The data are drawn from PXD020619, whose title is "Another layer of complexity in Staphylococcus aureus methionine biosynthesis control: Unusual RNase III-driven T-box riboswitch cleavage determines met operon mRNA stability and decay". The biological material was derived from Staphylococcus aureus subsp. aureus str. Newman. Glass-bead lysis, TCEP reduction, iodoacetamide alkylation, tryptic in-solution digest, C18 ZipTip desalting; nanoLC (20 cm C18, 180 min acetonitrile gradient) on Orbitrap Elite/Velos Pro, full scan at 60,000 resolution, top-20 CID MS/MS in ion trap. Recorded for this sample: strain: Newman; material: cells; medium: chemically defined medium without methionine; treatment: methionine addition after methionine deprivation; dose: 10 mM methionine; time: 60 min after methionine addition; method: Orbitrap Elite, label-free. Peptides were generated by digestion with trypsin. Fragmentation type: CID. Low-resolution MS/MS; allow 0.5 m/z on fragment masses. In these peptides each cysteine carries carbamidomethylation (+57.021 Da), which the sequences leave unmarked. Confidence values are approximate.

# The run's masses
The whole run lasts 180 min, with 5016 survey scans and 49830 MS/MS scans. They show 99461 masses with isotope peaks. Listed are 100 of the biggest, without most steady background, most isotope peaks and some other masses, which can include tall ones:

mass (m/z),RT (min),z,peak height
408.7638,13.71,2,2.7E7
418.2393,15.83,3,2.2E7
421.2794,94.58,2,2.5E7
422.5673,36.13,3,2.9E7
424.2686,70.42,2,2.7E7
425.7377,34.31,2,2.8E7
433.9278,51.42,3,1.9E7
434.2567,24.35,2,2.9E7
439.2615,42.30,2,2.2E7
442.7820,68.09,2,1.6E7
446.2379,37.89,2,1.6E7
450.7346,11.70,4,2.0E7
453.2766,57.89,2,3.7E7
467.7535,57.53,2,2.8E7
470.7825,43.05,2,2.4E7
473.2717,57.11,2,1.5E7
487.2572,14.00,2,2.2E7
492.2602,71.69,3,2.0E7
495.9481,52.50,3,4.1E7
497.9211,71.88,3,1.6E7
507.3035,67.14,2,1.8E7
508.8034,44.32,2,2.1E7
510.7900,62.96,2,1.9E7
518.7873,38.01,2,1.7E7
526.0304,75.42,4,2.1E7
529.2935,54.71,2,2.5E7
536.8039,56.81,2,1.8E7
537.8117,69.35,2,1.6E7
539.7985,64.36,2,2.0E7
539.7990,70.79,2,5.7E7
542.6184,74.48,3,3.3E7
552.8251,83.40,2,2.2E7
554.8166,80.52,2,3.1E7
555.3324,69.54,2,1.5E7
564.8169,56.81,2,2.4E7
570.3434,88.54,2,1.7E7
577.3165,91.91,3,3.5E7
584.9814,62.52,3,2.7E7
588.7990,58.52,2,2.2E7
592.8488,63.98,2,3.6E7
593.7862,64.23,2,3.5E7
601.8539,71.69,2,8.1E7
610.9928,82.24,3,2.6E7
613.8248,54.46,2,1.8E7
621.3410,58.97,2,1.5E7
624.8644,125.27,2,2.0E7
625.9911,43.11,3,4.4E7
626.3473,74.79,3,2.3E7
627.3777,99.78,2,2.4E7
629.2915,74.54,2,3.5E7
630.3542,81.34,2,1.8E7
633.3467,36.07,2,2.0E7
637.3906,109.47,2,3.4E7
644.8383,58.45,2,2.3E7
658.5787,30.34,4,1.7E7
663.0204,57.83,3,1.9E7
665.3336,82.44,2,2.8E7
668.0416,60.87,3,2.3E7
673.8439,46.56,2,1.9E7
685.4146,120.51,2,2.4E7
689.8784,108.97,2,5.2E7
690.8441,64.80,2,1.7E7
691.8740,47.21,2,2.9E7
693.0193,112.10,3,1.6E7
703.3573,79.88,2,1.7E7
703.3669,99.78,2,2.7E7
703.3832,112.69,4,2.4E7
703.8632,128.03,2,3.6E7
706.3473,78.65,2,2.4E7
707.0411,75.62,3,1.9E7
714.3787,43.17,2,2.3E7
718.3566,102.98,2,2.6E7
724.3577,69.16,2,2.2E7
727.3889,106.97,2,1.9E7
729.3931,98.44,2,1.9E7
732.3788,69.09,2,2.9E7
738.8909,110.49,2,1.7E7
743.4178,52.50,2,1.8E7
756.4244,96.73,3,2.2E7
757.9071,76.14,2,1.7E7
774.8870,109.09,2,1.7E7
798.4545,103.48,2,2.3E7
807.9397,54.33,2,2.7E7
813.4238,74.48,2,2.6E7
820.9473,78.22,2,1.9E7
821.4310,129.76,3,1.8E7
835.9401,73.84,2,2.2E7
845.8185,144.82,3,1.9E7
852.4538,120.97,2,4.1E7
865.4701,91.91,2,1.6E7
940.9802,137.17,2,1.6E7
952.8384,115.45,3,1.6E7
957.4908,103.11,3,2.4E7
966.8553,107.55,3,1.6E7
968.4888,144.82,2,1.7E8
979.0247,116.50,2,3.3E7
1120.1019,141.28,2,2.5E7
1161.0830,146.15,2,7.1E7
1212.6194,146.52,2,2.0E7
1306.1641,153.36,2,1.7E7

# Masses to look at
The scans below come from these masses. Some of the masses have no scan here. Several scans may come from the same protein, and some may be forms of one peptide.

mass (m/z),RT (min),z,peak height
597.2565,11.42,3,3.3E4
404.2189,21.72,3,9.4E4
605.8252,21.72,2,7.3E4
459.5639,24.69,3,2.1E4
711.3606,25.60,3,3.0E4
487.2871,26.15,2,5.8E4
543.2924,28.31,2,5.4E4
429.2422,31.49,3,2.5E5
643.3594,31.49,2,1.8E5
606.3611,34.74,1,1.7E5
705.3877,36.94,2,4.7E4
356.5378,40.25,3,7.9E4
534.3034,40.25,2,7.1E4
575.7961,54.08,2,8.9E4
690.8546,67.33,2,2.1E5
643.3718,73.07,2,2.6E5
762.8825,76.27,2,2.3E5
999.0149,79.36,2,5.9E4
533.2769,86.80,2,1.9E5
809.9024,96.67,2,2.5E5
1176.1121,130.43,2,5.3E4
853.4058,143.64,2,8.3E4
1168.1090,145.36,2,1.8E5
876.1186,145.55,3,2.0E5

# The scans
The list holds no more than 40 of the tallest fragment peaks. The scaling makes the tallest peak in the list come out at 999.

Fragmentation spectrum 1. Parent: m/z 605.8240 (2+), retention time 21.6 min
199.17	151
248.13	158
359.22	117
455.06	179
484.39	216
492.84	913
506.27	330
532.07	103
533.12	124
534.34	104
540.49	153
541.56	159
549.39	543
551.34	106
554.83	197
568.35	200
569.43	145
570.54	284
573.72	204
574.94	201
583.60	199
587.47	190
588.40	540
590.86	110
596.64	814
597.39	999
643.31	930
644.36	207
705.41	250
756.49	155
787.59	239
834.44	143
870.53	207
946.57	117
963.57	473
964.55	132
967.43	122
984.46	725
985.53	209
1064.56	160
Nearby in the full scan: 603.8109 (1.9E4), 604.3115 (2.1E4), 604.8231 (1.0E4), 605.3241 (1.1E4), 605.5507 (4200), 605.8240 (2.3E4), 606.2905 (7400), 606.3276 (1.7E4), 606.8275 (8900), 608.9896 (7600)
Ion assignments: 248.13 (y2), 506.27 (y4), 643.31 (y5), 756.49 (y6), 870.53 (y7), 984.46 (y8), 492.84 (y8++), 549.39 (y9++), 568.35 (b5), 705.41 (b6), 834.44 (b7), 963.57 (b8), 1064.56 (b9), 359.22 (y3-H2O), 967.43 (y8-NH3), 551.34 (b5-NH3), 946.57 (b8-NH3), 199.17 (a2), 596.64 (prec-H2O++), 644.36 (y5 13C), 964.55 (b8 13C), 985.53 (y8 13C)
Sequence: LLNNIHEETK, secure, 99%
Source protein: Putative ABC transporter ATP-binding protein SAV2684 (SAV2684, Q99QV7)

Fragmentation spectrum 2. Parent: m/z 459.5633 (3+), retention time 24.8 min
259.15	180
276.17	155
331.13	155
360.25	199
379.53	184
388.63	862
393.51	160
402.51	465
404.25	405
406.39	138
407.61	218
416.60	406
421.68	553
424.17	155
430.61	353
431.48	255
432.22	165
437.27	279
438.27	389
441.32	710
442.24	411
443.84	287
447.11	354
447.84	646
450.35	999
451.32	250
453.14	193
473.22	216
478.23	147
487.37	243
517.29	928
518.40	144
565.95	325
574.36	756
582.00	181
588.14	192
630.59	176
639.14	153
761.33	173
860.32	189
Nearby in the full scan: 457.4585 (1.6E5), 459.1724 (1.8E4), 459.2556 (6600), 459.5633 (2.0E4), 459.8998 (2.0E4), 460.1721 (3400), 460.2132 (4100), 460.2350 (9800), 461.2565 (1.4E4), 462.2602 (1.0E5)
Ion assignments: 276.17 (y2), 404.25 (y3), 517.29 (y4), 416.60 (y7++), 588.14 (y10++), 331.13 (b6++), 761.33 (b7), 860.32 (b8), 487.37 (b9++), 478.23 (b9-H2O++), 259.15 (y2-NH3 or y4++), 430.61 (b8++ or y11+++), 518.40 (y4 13C)
Sequence: SDGREDTVLQTR, secure, 99%
Source protein: Phage anti-repressor protein (NWMN_0995, A0A0H3KC58)

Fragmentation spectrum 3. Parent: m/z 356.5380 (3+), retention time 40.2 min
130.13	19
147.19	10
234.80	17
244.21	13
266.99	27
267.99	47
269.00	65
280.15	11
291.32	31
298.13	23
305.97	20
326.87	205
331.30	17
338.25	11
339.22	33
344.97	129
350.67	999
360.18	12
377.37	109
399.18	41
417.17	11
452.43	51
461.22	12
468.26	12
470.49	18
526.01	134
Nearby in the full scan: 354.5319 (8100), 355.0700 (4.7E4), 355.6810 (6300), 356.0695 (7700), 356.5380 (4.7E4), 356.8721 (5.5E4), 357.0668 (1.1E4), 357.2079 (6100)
Ion assignments: 291.32 (y5++), 326.87 (y6++), 377.37 (y7++), 298.13 (b2-NH3), 399.18 (b3-NH3), 452.43 (b8-H2O++), 350.67 (prec-H2O+++)
Sequence: QWTAIHLAK, secure, 99%
Source protein: Lipid II isoglutaminyl synthase (glutamine-hydrolyzing) subunit MurT (murT, A0A0H3JUU7)

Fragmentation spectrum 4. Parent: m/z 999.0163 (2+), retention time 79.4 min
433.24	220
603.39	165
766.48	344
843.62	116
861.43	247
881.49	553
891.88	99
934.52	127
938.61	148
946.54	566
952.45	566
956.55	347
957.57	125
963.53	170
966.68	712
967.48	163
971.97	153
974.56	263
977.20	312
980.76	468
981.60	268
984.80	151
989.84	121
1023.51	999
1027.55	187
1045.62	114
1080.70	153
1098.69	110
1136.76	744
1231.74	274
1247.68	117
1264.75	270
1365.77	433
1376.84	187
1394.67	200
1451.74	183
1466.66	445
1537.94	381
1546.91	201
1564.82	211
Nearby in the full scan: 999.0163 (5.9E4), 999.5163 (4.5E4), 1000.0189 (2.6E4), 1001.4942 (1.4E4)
Ion assignments: 433.24 (y4), 603.39 (y6), 766.48 (y7), 881.49 (y8), 952.45 (y9), 1023.51 (y10), 1136.76 (y11), 1264.75 (y12), 1365.77 (y13), 1466.66 (y14), 1537.94 (y15), 861.43 (b9), 974.56 (b10), 1045.62 (b11), 1231.74 (b13), 1394.67 (b14), 1451.74 (b15), 1564.82 (b16), 934.52 (y9-H2O), 1247.68 (y12-NH3), 956.55 (b10-H2O), 1027.55 (b11-H2O), 1098.69 (b12-H2O), 1546.91 (b16-H2O), 946.54 (y19-H2O++ or a10)
Sequence: STGTLATTQIAADYGISAQK, secure, 99%
Source protein: Phage anti-repressor protein (NWMN_0995, A0A0H3KC58)

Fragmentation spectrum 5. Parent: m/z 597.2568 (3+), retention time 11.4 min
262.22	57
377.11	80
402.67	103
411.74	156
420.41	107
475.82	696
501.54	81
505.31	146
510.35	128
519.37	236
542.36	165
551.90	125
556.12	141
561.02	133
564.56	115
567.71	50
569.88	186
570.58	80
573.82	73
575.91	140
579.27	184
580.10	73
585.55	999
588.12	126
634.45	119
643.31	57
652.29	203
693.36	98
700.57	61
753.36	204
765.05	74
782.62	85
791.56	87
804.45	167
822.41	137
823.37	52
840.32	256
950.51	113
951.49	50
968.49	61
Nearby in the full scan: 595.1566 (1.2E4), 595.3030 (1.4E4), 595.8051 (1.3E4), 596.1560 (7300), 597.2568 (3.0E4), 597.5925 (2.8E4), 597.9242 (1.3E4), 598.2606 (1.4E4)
Ion assignments: 505.31 (y4), 652.29 (y5), 753.36 (y6), 840.32 (y7), 968.49 (y8), 791.56 (y13++), 573.82 (y14+++), 693.36 (b6), 822.41 (b7), 950.51 (b8), 475.82 (b8++), 519.37 (b9++), 569.88 (b10++), 643.31 (b11++), 700.57 (b12++), 765.05 (b13++), 402.67 (b7-H2O++), 561.02 (b10-H2O++), 411.74 (b7++ or y7-H2O++), 510.35 (b9-H2O++ or b13+++), 951.49 (b8 13C)
Sequence: AHAHEFEQSTM[+15.9949]NESR, secure, 99%
Source protein: Lipid II isoglutaminyl synthase (glutamine-hydrolyzing) subunit MurT (murT, A0A0H3JUU7)

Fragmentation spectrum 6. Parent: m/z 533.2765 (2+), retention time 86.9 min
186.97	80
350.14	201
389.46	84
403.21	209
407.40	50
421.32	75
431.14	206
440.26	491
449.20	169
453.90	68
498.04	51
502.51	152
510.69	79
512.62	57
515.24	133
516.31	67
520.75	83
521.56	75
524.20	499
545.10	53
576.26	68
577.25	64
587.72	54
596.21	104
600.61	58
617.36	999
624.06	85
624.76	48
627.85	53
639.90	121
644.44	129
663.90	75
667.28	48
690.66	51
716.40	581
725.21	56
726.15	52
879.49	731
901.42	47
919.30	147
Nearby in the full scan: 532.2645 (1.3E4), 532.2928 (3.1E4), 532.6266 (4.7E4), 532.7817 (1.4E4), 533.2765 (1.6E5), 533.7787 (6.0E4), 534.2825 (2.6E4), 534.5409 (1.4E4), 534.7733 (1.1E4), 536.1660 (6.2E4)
Ion assignments: 502.51 (y4), 617.36 (y5), 716.40 (y6), 879.49 (y7), 440.26 (y7++), 186.97 (b2), 350.14 (b3), 449.20 (b4), 919.30 (b8), 901.42 (b8-H2O), 431.14 (b4-H2O or y7-H2O++), 524.20 (prec-H2O++)
Sequence: ADYVDEILK, secure, 99%
Source protein: Phage anti-repressor protein (NWMN_0995, A0A0H3KC58)

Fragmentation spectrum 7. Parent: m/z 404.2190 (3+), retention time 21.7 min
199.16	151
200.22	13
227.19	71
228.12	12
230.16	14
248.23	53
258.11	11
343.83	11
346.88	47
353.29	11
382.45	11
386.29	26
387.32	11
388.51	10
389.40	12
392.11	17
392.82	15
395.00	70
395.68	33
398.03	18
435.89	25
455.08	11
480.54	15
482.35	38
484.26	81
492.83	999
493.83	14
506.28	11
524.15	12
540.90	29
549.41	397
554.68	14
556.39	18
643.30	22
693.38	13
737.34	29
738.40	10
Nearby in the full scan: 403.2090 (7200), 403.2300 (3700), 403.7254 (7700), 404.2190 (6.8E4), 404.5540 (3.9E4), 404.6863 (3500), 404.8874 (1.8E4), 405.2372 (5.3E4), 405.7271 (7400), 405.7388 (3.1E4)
The same neutral mass as scan 1, in a different charge state and at about the same time. Shared peaks include scan 1's y2, y5, y8++ and y9++.
Ion assignments: 248.23 (y2), 643.30 (y5), 435.89 (y7++), 492.83 (y8++), 549.41 (y9++), 227.19 (b2), 482.35 (b8++), 199.16 (a2)
Sequence: LLNNIHEETK, secure, 99%
Source protein: Putative ABC transporter ATP-binding protein SAV2684 (SAV2684, Q99QV7)

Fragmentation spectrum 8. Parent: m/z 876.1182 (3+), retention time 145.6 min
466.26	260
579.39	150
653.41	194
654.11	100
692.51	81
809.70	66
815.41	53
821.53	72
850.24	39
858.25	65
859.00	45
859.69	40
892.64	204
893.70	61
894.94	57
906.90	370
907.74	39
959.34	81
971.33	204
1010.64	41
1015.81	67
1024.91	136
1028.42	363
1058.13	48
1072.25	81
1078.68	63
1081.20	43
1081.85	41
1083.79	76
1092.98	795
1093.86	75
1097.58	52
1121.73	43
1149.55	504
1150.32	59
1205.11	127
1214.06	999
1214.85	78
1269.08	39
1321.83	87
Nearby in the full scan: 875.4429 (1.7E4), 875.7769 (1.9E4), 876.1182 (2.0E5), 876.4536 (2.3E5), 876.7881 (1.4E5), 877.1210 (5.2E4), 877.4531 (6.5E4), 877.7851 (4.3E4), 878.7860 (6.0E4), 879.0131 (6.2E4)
Ion assignments: 466.26 (y4), 579.39 (y5), 692.51 (y6), 821.53 (y7), 892.64 (y8), 653.41 (y12++), 858.25 (y15++), 906.90 (y16++), 971.33 (y17++), 1028.42 (y18++), 1092.98 (y19++), 1149.55 (y20++), 1214.06 (y21++), 815.41 (b7), 1321.83 (b11), 1024.91 (b18++), 1081.20 (b19++), 1083.79 (y19-H2O++), 859.00 (b15-H2O++), 1072.25 (b19-H2O++), 959.34 (b17-H2O++ or b17-NH3++), 1205.11 (y21-NH3++ or y21-H2O++), 893.70 (y8 13C)
Sequence: TVEIENEPYFVGKDIAEILGYAR, secure, 99%
Source protein: Phage anti-repressor protein (NWMN_0995, A0A0H3KC58)

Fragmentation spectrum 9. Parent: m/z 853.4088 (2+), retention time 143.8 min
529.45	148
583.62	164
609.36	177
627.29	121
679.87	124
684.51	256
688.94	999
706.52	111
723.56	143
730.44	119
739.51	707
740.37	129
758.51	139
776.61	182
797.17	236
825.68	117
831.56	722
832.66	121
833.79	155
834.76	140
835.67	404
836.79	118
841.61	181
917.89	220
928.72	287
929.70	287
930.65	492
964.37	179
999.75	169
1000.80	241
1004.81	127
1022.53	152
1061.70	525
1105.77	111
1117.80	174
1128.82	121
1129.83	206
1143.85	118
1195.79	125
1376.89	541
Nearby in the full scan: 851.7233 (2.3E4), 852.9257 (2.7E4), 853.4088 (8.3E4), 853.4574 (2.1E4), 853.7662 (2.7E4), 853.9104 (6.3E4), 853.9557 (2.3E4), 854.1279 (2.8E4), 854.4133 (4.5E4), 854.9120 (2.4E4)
Ion assignments: 583.62 (y4), 684.51 (y5), 831.56 (y6), 930.65 (y7), 1061.70 (y8), 1376.89 (y11), 688.94 (y11++), 739.51 (y12++), 776.61 (b7), 1022.53 (b9), 627.29 (b6-H2O), 758.51 (b7-H2O), 1105.77 (b10-H2O), 832.66 (y6 13C)
Sequence: EVTPSMMVFTNFFR, secure, 99%
Source protein: Lipid II isoglutaminyl synthase (glutamine-hydrolyzing) subunit MurT (murT, A0A0H3JUU7)

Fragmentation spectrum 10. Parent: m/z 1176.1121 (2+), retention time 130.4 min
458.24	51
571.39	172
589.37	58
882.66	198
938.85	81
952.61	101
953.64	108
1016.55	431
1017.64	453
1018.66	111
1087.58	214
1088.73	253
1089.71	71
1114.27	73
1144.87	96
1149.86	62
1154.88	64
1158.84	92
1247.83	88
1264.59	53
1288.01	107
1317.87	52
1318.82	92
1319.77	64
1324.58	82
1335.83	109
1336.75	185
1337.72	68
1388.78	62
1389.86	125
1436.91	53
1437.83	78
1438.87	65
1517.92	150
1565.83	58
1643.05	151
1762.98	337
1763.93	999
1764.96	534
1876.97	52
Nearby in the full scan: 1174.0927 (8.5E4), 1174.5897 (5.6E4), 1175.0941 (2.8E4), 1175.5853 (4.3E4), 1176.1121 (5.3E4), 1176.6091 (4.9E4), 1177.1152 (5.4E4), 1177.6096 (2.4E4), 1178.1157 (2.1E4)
Ion assignments: 1016.55 (y8), 1087.58 (y9), 1288.01 (y11), 1388.78 (y12), 1762.98 (y15), 938.85 (y16++), 589.37 (b6), 1264.59 (b12), 1335.83 (b13), 458.24 (b5-H2O), 571.39 (b6-H2O), 1247.83 (b12-NH3), 1317.87 (b13-H2O), 1318.82 (b13-NH3), 1319.77 (b13-NH3 13C)
Sequence: GFTVAIPNYTSLAPM[+15.9949]LEQLNR, probable, 90%
Source protein: Lipid II isoglutaminyl synthase (glutamine-hydrolyzing) subunit MurT (murT, A0A0H3JUU7)

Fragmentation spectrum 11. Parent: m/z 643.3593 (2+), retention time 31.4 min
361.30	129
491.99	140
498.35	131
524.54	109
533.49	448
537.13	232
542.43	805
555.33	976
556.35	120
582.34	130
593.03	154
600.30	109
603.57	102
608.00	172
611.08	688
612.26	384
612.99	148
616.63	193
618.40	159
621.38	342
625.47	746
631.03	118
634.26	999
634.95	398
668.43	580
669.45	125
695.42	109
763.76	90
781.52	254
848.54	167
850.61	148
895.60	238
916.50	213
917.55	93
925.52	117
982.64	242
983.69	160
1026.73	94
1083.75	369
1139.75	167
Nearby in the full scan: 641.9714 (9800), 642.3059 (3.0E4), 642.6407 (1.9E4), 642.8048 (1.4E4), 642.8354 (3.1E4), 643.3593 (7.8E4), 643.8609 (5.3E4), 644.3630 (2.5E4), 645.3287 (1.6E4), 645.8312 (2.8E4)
Ion assignments: 361.30 (y3), 498.35 (y4), 555.33 (y5), 668.43 (y6), 781.52 (y7), 895.60 (y8), 982.64 (y9), 491.99 (y9++), 1083.75 (y10), 542.43 (y10++), 593.03 (y11++), 618.40 (b6), 925.52 (b9), 1139.75 (b11), 600.30 (b6-H2O), 634.26 (prec-H2O++), 556.35 (y5 13C), 669.45 (y6 13C), 983.69 (y9 13C)
Sequence: TTTSNLIGHTLK, secure, 99%
Source protein: Lipid II isoglutaminyl synthase (glutamine-hydrolyzing) subunit MurT (murT, A0A0H3JUU7)

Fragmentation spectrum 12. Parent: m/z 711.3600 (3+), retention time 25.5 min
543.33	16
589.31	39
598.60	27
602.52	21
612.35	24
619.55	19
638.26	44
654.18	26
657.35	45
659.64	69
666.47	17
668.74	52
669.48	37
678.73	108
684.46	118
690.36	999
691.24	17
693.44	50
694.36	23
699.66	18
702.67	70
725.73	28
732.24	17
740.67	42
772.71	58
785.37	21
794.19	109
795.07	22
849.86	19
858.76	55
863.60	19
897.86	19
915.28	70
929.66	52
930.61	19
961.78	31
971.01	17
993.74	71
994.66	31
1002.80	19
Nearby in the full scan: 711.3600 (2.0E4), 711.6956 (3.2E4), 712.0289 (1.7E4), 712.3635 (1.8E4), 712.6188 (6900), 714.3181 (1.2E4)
Ion assignments: 589.31 (y6), 794.19 (y14++), 678.73 (y18+++)
Sequence: VGM[+15.9949]IEHLNHRPQDLSGGQK, secure, 99%
Source protein: Putative ABC transporter ATP-binding protein SAV2684 (SAV2684, Q99QV7)

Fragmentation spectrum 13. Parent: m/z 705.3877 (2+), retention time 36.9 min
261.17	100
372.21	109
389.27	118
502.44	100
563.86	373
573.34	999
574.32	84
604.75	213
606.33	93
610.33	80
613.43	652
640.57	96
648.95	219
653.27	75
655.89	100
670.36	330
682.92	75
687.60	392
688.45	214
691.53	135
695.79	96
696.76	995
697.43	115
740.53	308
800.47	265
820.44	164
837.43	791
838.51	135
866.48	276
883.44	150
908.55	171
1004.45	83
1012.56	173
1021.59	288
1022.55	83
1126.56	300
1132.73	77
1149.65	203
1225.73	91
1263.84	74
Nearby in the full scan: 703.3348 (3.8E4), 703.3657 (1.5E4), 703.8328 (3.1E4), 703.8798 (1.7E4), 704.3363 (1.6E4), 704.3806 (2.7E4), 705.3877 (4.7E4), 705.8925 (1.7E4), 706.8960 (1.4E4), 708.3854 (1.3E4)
Ion assignments: none made
Sequence: no confident match

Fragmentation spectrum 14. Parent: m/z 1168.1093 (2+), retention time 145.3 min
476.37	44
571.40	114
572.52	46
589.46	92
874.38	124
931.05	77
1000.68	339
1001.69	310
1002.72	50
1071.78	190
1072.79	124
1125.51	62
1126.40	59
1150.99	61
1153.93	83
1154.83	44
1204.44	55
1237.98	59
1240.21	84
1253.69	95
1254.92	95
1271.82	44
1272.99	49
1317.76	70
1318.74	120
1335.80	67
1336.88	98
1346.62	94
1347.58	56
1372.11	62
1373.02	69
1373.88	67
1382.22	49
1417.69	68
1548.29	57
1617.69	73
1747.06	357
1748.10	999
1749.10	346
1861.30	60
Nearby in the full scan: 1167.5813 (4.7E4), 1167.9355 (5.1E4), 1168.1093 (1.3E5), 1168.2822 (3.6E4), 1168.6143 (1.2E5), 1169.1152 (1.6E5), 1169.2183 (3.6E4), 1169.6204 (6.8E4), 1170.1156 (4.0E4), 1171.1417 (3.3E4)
Against scan 10, the neutral mass is about 16.01 Da lighter. The peaks in common include scan 10's b6 and b13. Shifted by that mass: that scan's y8 to 1000.68, y9 to 1071.78, y11 to 1271.82, y12 to 1373.02, y15 to 1747.06.
Ion assignments: 1000.68 (y8), 1071.78 (y9), 1271.82 (y11), 1373.02 (y12), 1747.06 (y15), 874.38 (y15++), 476.37 (b5), 589.46 (b6), 1335.80 (b13), 571.40 (b6-H2O), 1317.76 (b13-H2O), 1318.74 (b13-NH3), 572.52 (b6-H2O 13C), 1072.79 (y9 13C), 1373.88 (y12 13C)
Sequence: GFTVAIPNYTSLAPMLEQLNR, probable, 90%
Source protein: Lipid II isoglutaminyl synthase (glutamine-hydrolyzing) subunit MurT (murT, A0A0H3JUU7)

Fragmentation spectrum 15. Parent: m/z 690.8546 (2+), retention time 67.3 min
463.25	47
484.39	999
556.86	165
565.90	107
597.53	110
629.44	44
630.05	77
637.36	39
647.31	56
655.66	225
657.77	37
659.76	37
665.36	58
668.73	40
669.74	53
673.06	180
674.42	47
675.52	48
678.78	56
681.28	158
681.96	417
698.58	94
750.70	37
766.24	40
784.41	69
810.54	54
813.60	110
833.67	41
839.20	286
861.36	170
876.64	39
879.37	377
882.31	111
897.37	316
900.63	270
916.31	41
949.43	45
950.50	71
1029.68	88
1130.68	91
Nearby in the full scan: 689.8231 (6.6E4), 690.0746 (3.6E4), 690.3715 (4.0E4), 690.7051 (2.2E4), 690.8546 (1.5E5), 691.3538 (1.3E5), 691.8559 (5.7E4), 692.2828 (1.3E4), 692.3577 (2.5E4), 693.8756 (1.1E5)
Ion assignments: 484.39 (y4), 597.53 (y5), 698.58 (y6), 813.60 (y7), 900.63 (y8), 1029.68 (y9), 1130.68 (y10), 565.90 (y10++), 784.41 (b7), 897.37 (b8), 556.86 (y10-H2O++), 463.25 (b4-H2O), 665.36 (b6-H2O), 681.96 (prec-H2O++)
Sequence: SYTESDTIPIVR, secure, 99%
Source protein: Phage anti-repressor protein (NWMN_0995, A0A0H3KC58)

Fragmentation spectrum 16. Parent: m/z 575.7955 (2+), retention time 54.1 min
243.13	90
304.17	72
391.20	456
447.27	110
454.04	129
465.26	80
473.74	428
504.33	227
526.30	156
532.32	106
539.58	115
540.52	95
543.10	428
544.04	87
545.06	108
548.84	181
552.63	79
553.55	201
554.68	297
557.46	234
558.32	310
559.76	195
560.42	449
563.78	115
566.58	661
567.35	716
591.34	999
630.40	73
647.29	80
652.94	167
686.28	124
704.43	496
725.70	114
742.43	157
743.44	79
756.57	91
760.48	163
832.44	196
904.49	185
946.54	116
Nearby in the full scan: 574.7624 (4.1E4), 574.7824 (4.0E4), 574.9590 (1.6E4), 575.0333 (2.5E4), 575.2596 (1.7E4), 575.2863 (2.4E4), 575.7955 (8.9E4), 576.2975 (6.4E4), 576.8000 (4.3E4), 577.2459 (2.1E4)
Ion assignments: 304.17 (y2), 391.20 (y3), 504.33 (y4), 591.34 (y5), 704.43 (y6), 832.44 (y7), 946.54 (y8), 473.74 (y8++), 447.27 (b4), 560.42 (b5), 647.29 (b6), 760.48 (b7), 630.40 (b6-NH3), 742.43 (b7-H2O), 532.32 (a5), 566.58 (prec-H2O++)
Sequence: GFNQLSISER, secure, 99%
Source protein: Putative ABC transporter ATP-binding protein SAV2684 (SAV2684, Q99QV7)

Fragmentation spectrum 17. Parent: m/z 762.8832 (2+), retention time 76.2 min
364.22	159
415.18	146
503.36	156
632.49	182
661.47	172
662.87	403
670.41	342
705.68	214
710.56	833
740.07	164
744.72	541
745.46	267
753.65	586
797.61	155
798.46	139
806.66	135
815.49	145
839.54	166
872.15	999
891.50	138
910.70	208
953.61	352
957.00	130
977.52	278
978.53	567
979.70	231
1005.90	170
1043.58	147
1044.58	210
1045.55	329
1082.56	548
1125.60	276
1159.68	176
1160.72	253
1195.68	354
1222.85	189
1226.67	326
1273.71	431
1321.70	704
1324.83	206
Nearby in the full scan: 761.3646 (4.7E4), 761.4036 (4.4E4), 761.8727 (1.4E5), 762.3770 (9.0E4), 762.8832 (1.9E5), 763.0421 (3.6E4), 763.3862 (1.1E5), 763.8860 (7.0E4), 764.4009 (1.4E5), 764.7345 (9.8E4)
Against scan 8, this peptide measures about 1101.58 Da lighter. The peaks in common include that scan's b7 and b11. Shifted by that mass, divided by the ion's charge: scan 8's y21++ to 662.87 (y11++ here).
Ion assignments: 710.56 (y6), 839.54 (y7), 953.61 (y8), 1082.56 (y9), 1195.68 (y10), 1324.83 (y11), 662.87 (y11++), 815.49 (b7), 1222.85 (b10), 1321.70 (b11), 797.61 (b7-H2O), 753.65 (prec-H2O++)
Sequence: TVEIENEPYFVGK, secure, 99%
Source protein: Phage anti-repressor protein (NWMN_0995, A0A0H3KC58)

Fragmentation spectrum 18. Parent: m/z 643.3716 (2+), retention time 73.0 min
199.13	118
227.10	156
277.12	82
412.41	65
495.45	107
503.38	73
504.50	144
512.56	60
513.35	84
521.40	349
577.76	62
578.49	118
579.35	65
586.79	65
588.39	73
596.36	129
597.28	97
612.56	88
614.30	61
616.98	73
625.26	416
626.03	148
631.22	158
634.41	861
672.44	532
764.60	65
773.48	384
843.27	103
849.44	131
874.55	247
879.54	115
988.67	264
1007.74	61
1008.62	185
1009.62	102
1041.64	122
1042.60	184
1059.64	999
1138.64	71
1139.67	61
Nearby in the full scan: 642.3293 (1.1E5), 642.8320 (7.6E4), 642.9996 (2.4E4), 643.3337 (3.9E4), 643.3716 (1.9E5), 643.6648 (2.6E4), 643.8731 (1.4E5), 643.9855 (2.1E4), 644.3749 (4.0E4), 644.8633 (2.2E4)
Ion assignments: 672.44 (y6), 773.48 (y7), 874.55 (y8), 988.67 (y9), 1059.64 (y10), 586.79 (y11++), 227.10 (b2), 412.41 (b4), 513.35 (b5), 614.30 (b6), 1139.67 (b11), 1041.64 (y10-H2O), 1042.60 (y10-NH3), 521.40 (y10-H2O++), 596.36 (b6-H2O), 1008.62 (b10-H2O), 199.13 (a2), 634.41 (prec-H2O++), 1009.62 (b10-H2O 13C)
Sequence: IIANTTPSDLLK, secure, 99%
Source protein: Putative ABC transporter ATP-binding protein SAV2684 (SAV2684, Q99QV7)

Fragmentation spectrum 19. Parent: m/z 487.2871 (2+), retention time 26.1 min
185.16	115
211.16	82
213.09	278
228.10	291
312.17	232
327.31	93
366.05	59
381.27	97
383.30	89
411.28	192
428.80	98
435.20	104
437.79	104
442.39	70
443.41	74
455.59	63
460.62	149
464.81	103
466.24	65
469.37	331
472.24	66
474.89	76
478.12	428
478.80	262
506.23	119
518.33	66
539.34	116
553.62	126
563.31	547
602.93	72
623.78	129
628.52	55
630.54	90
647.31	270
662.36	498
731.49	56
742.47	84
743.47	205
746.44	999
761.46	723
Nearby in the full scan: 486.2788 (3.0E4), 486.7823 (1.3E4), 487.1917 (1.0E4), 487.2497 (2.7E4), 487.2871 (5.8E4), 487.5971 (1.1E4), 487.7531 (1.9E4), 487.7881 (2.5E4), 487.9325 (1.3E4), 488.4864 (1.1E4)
Ion assignments: 435.20 (y5), 506.23 (y6), 563.31 (y7), 662.36 (y8), 761.46 (y9), 381.27 (y9++), 437.79 (y10++), 213.09 (b2), 312.17 (b3), 411.28 (b4), 539.34 (b6), 185.16 (a2), 383.30 (a4), 742.47 (a9), 478.12 (prec-H2O++)
Sequence: VLVVGASGSGK, secure, 99%
Source protein: Putative ABC transporter ATP-binding protein SAV2684 (SAV2684, Q99QV7)

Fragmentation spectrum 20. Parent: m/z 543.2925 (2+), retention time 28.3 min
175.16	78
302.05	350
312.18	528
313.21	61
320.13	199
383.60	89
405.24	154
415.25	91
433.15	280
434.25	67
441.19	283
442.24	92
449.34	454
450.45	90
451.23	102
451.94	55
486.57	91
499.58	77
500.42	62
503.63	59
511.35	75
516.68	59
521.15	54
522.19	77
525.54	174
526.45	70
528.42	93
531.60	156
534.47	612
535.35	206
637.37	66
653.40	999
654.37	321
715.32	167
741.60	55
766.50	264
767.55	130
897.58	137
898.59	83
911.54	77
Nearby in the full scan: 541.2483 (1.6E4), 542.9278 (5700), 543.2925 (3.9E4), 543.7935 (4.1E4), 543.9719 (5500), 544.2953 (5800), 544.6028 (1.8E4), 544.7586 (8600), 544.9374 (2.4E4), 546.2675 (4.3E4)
Ion assignments: 175.16 (y1), 312.18 (y2), 441.19 (y3), 653.40 (y5), 766.50 (y6), 897.58 (y7), 449.34 (y7++), 320.13 (b3), 433.15 (b4), 911.54 (b8), 522.19 (y4-H2O), 302.05 (b3-H2O), 415.25 (b4-H2O), 405.24 (a4), 534.47 (prec-H2O++), 434.25 (b4 13C), 442.24 (y3 13C), 654.37 (y5 13C), 767.55 (y6 13C), 898.59 (y7 13C)
Sequence: STMIIVEHR, secure, 99%
Source protein: Putative ABC transporter ATP-binding protein SAV2684 (SAV2684, Q99QV7)

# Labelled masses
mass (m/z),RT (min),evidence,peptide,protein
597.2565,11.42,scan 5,AHAHEFEQSTM[+15.9949]NESR,murT
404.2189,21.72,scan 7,LLNNIHEETK,SAV2684
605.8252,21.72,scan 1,LLNNIHEETK,SAV2684
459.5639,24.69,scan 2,SDGREDTVLQTR,Phage anti-repressor protein (A0A0H3KC58)
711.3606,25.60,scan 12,VGM[+15.9949]IEHLNHRPQDLSGGQK,SAV2684
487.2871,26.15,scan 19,VLVVGASGSGK,SAV2684
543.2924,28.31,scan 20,STMIIVEHR,SAV2684
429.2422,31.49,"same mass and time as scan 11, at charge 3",TTTSNLIGHTLK,murT
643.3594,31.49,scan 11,TTTSNLIGHTLK,murT
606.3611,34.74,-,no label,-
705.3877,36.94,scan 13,no label,-
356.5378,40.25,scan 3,QWTAIHLAK,murT
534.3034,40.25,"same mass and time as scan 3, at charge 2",QWTAIHLAK,murT
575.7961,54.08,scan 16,GFNQLSISER,SAV2684
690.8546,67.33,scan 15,SYTESDTIPIVR,Phage anti-repressor protein (A0A0H3KC58)
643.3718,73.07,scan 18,IIANTTPSDLLK,SAV2684
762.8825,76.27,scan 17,TVEIENEPYFVGK,Phage anti-repressor protein (A0A0H3KC58)
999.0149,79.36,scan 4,STGTLATTQIAADYGISAQK,Phage anti-repressor protein (A0A0H3KC58)
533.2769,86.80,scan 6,ADYVDEILK,Phage anti-repressor protein (A0A0H3KC58)
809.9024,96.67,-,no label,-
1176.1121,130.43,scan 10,GFTVAIPNYTSLAPM[+15.9949]LEQLNR,murT
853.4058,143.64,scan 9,EVTPSMMVFTNFFR,murT
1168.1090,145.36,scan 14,GFTVAIPNYTSLAPMLEQLNR,murT
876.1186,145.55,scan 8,TVEIENEPYFVGKDIAEILGYAR,Phage anti-repressor protein (A0A0H3KC58)

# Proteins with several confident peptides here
- Scans 1, 7, 12, 16, 18, 19 and 20: 6 peptides of Putative ABC transporter ATP-binding protein SAV2684 (SAV2684, Q99QV7). These scans cover residues 36-46, 133-151, 187-205, 225-236 and 367-376 of its 570 residues.
- Scans 2, 4, 6, 8, 15 and 17: 6 peptides of Phage anti-repressor protein (NWMN_0995, A0A0H3KC58). These scans cover residues 16-38, 159-187 and 215-238 of its 262 residues.
- Scans 3, 5, 9, 10, 11 and 14: 5 peptides of Lipid II isoglutaminyl synthase (glutamine-hydrolyzing) subunit MurT (murT, A0A0H3JUU7). These scans cover residues 3-11, 60-71, 120-133, 186-200 and 410-430 of its 437 residues.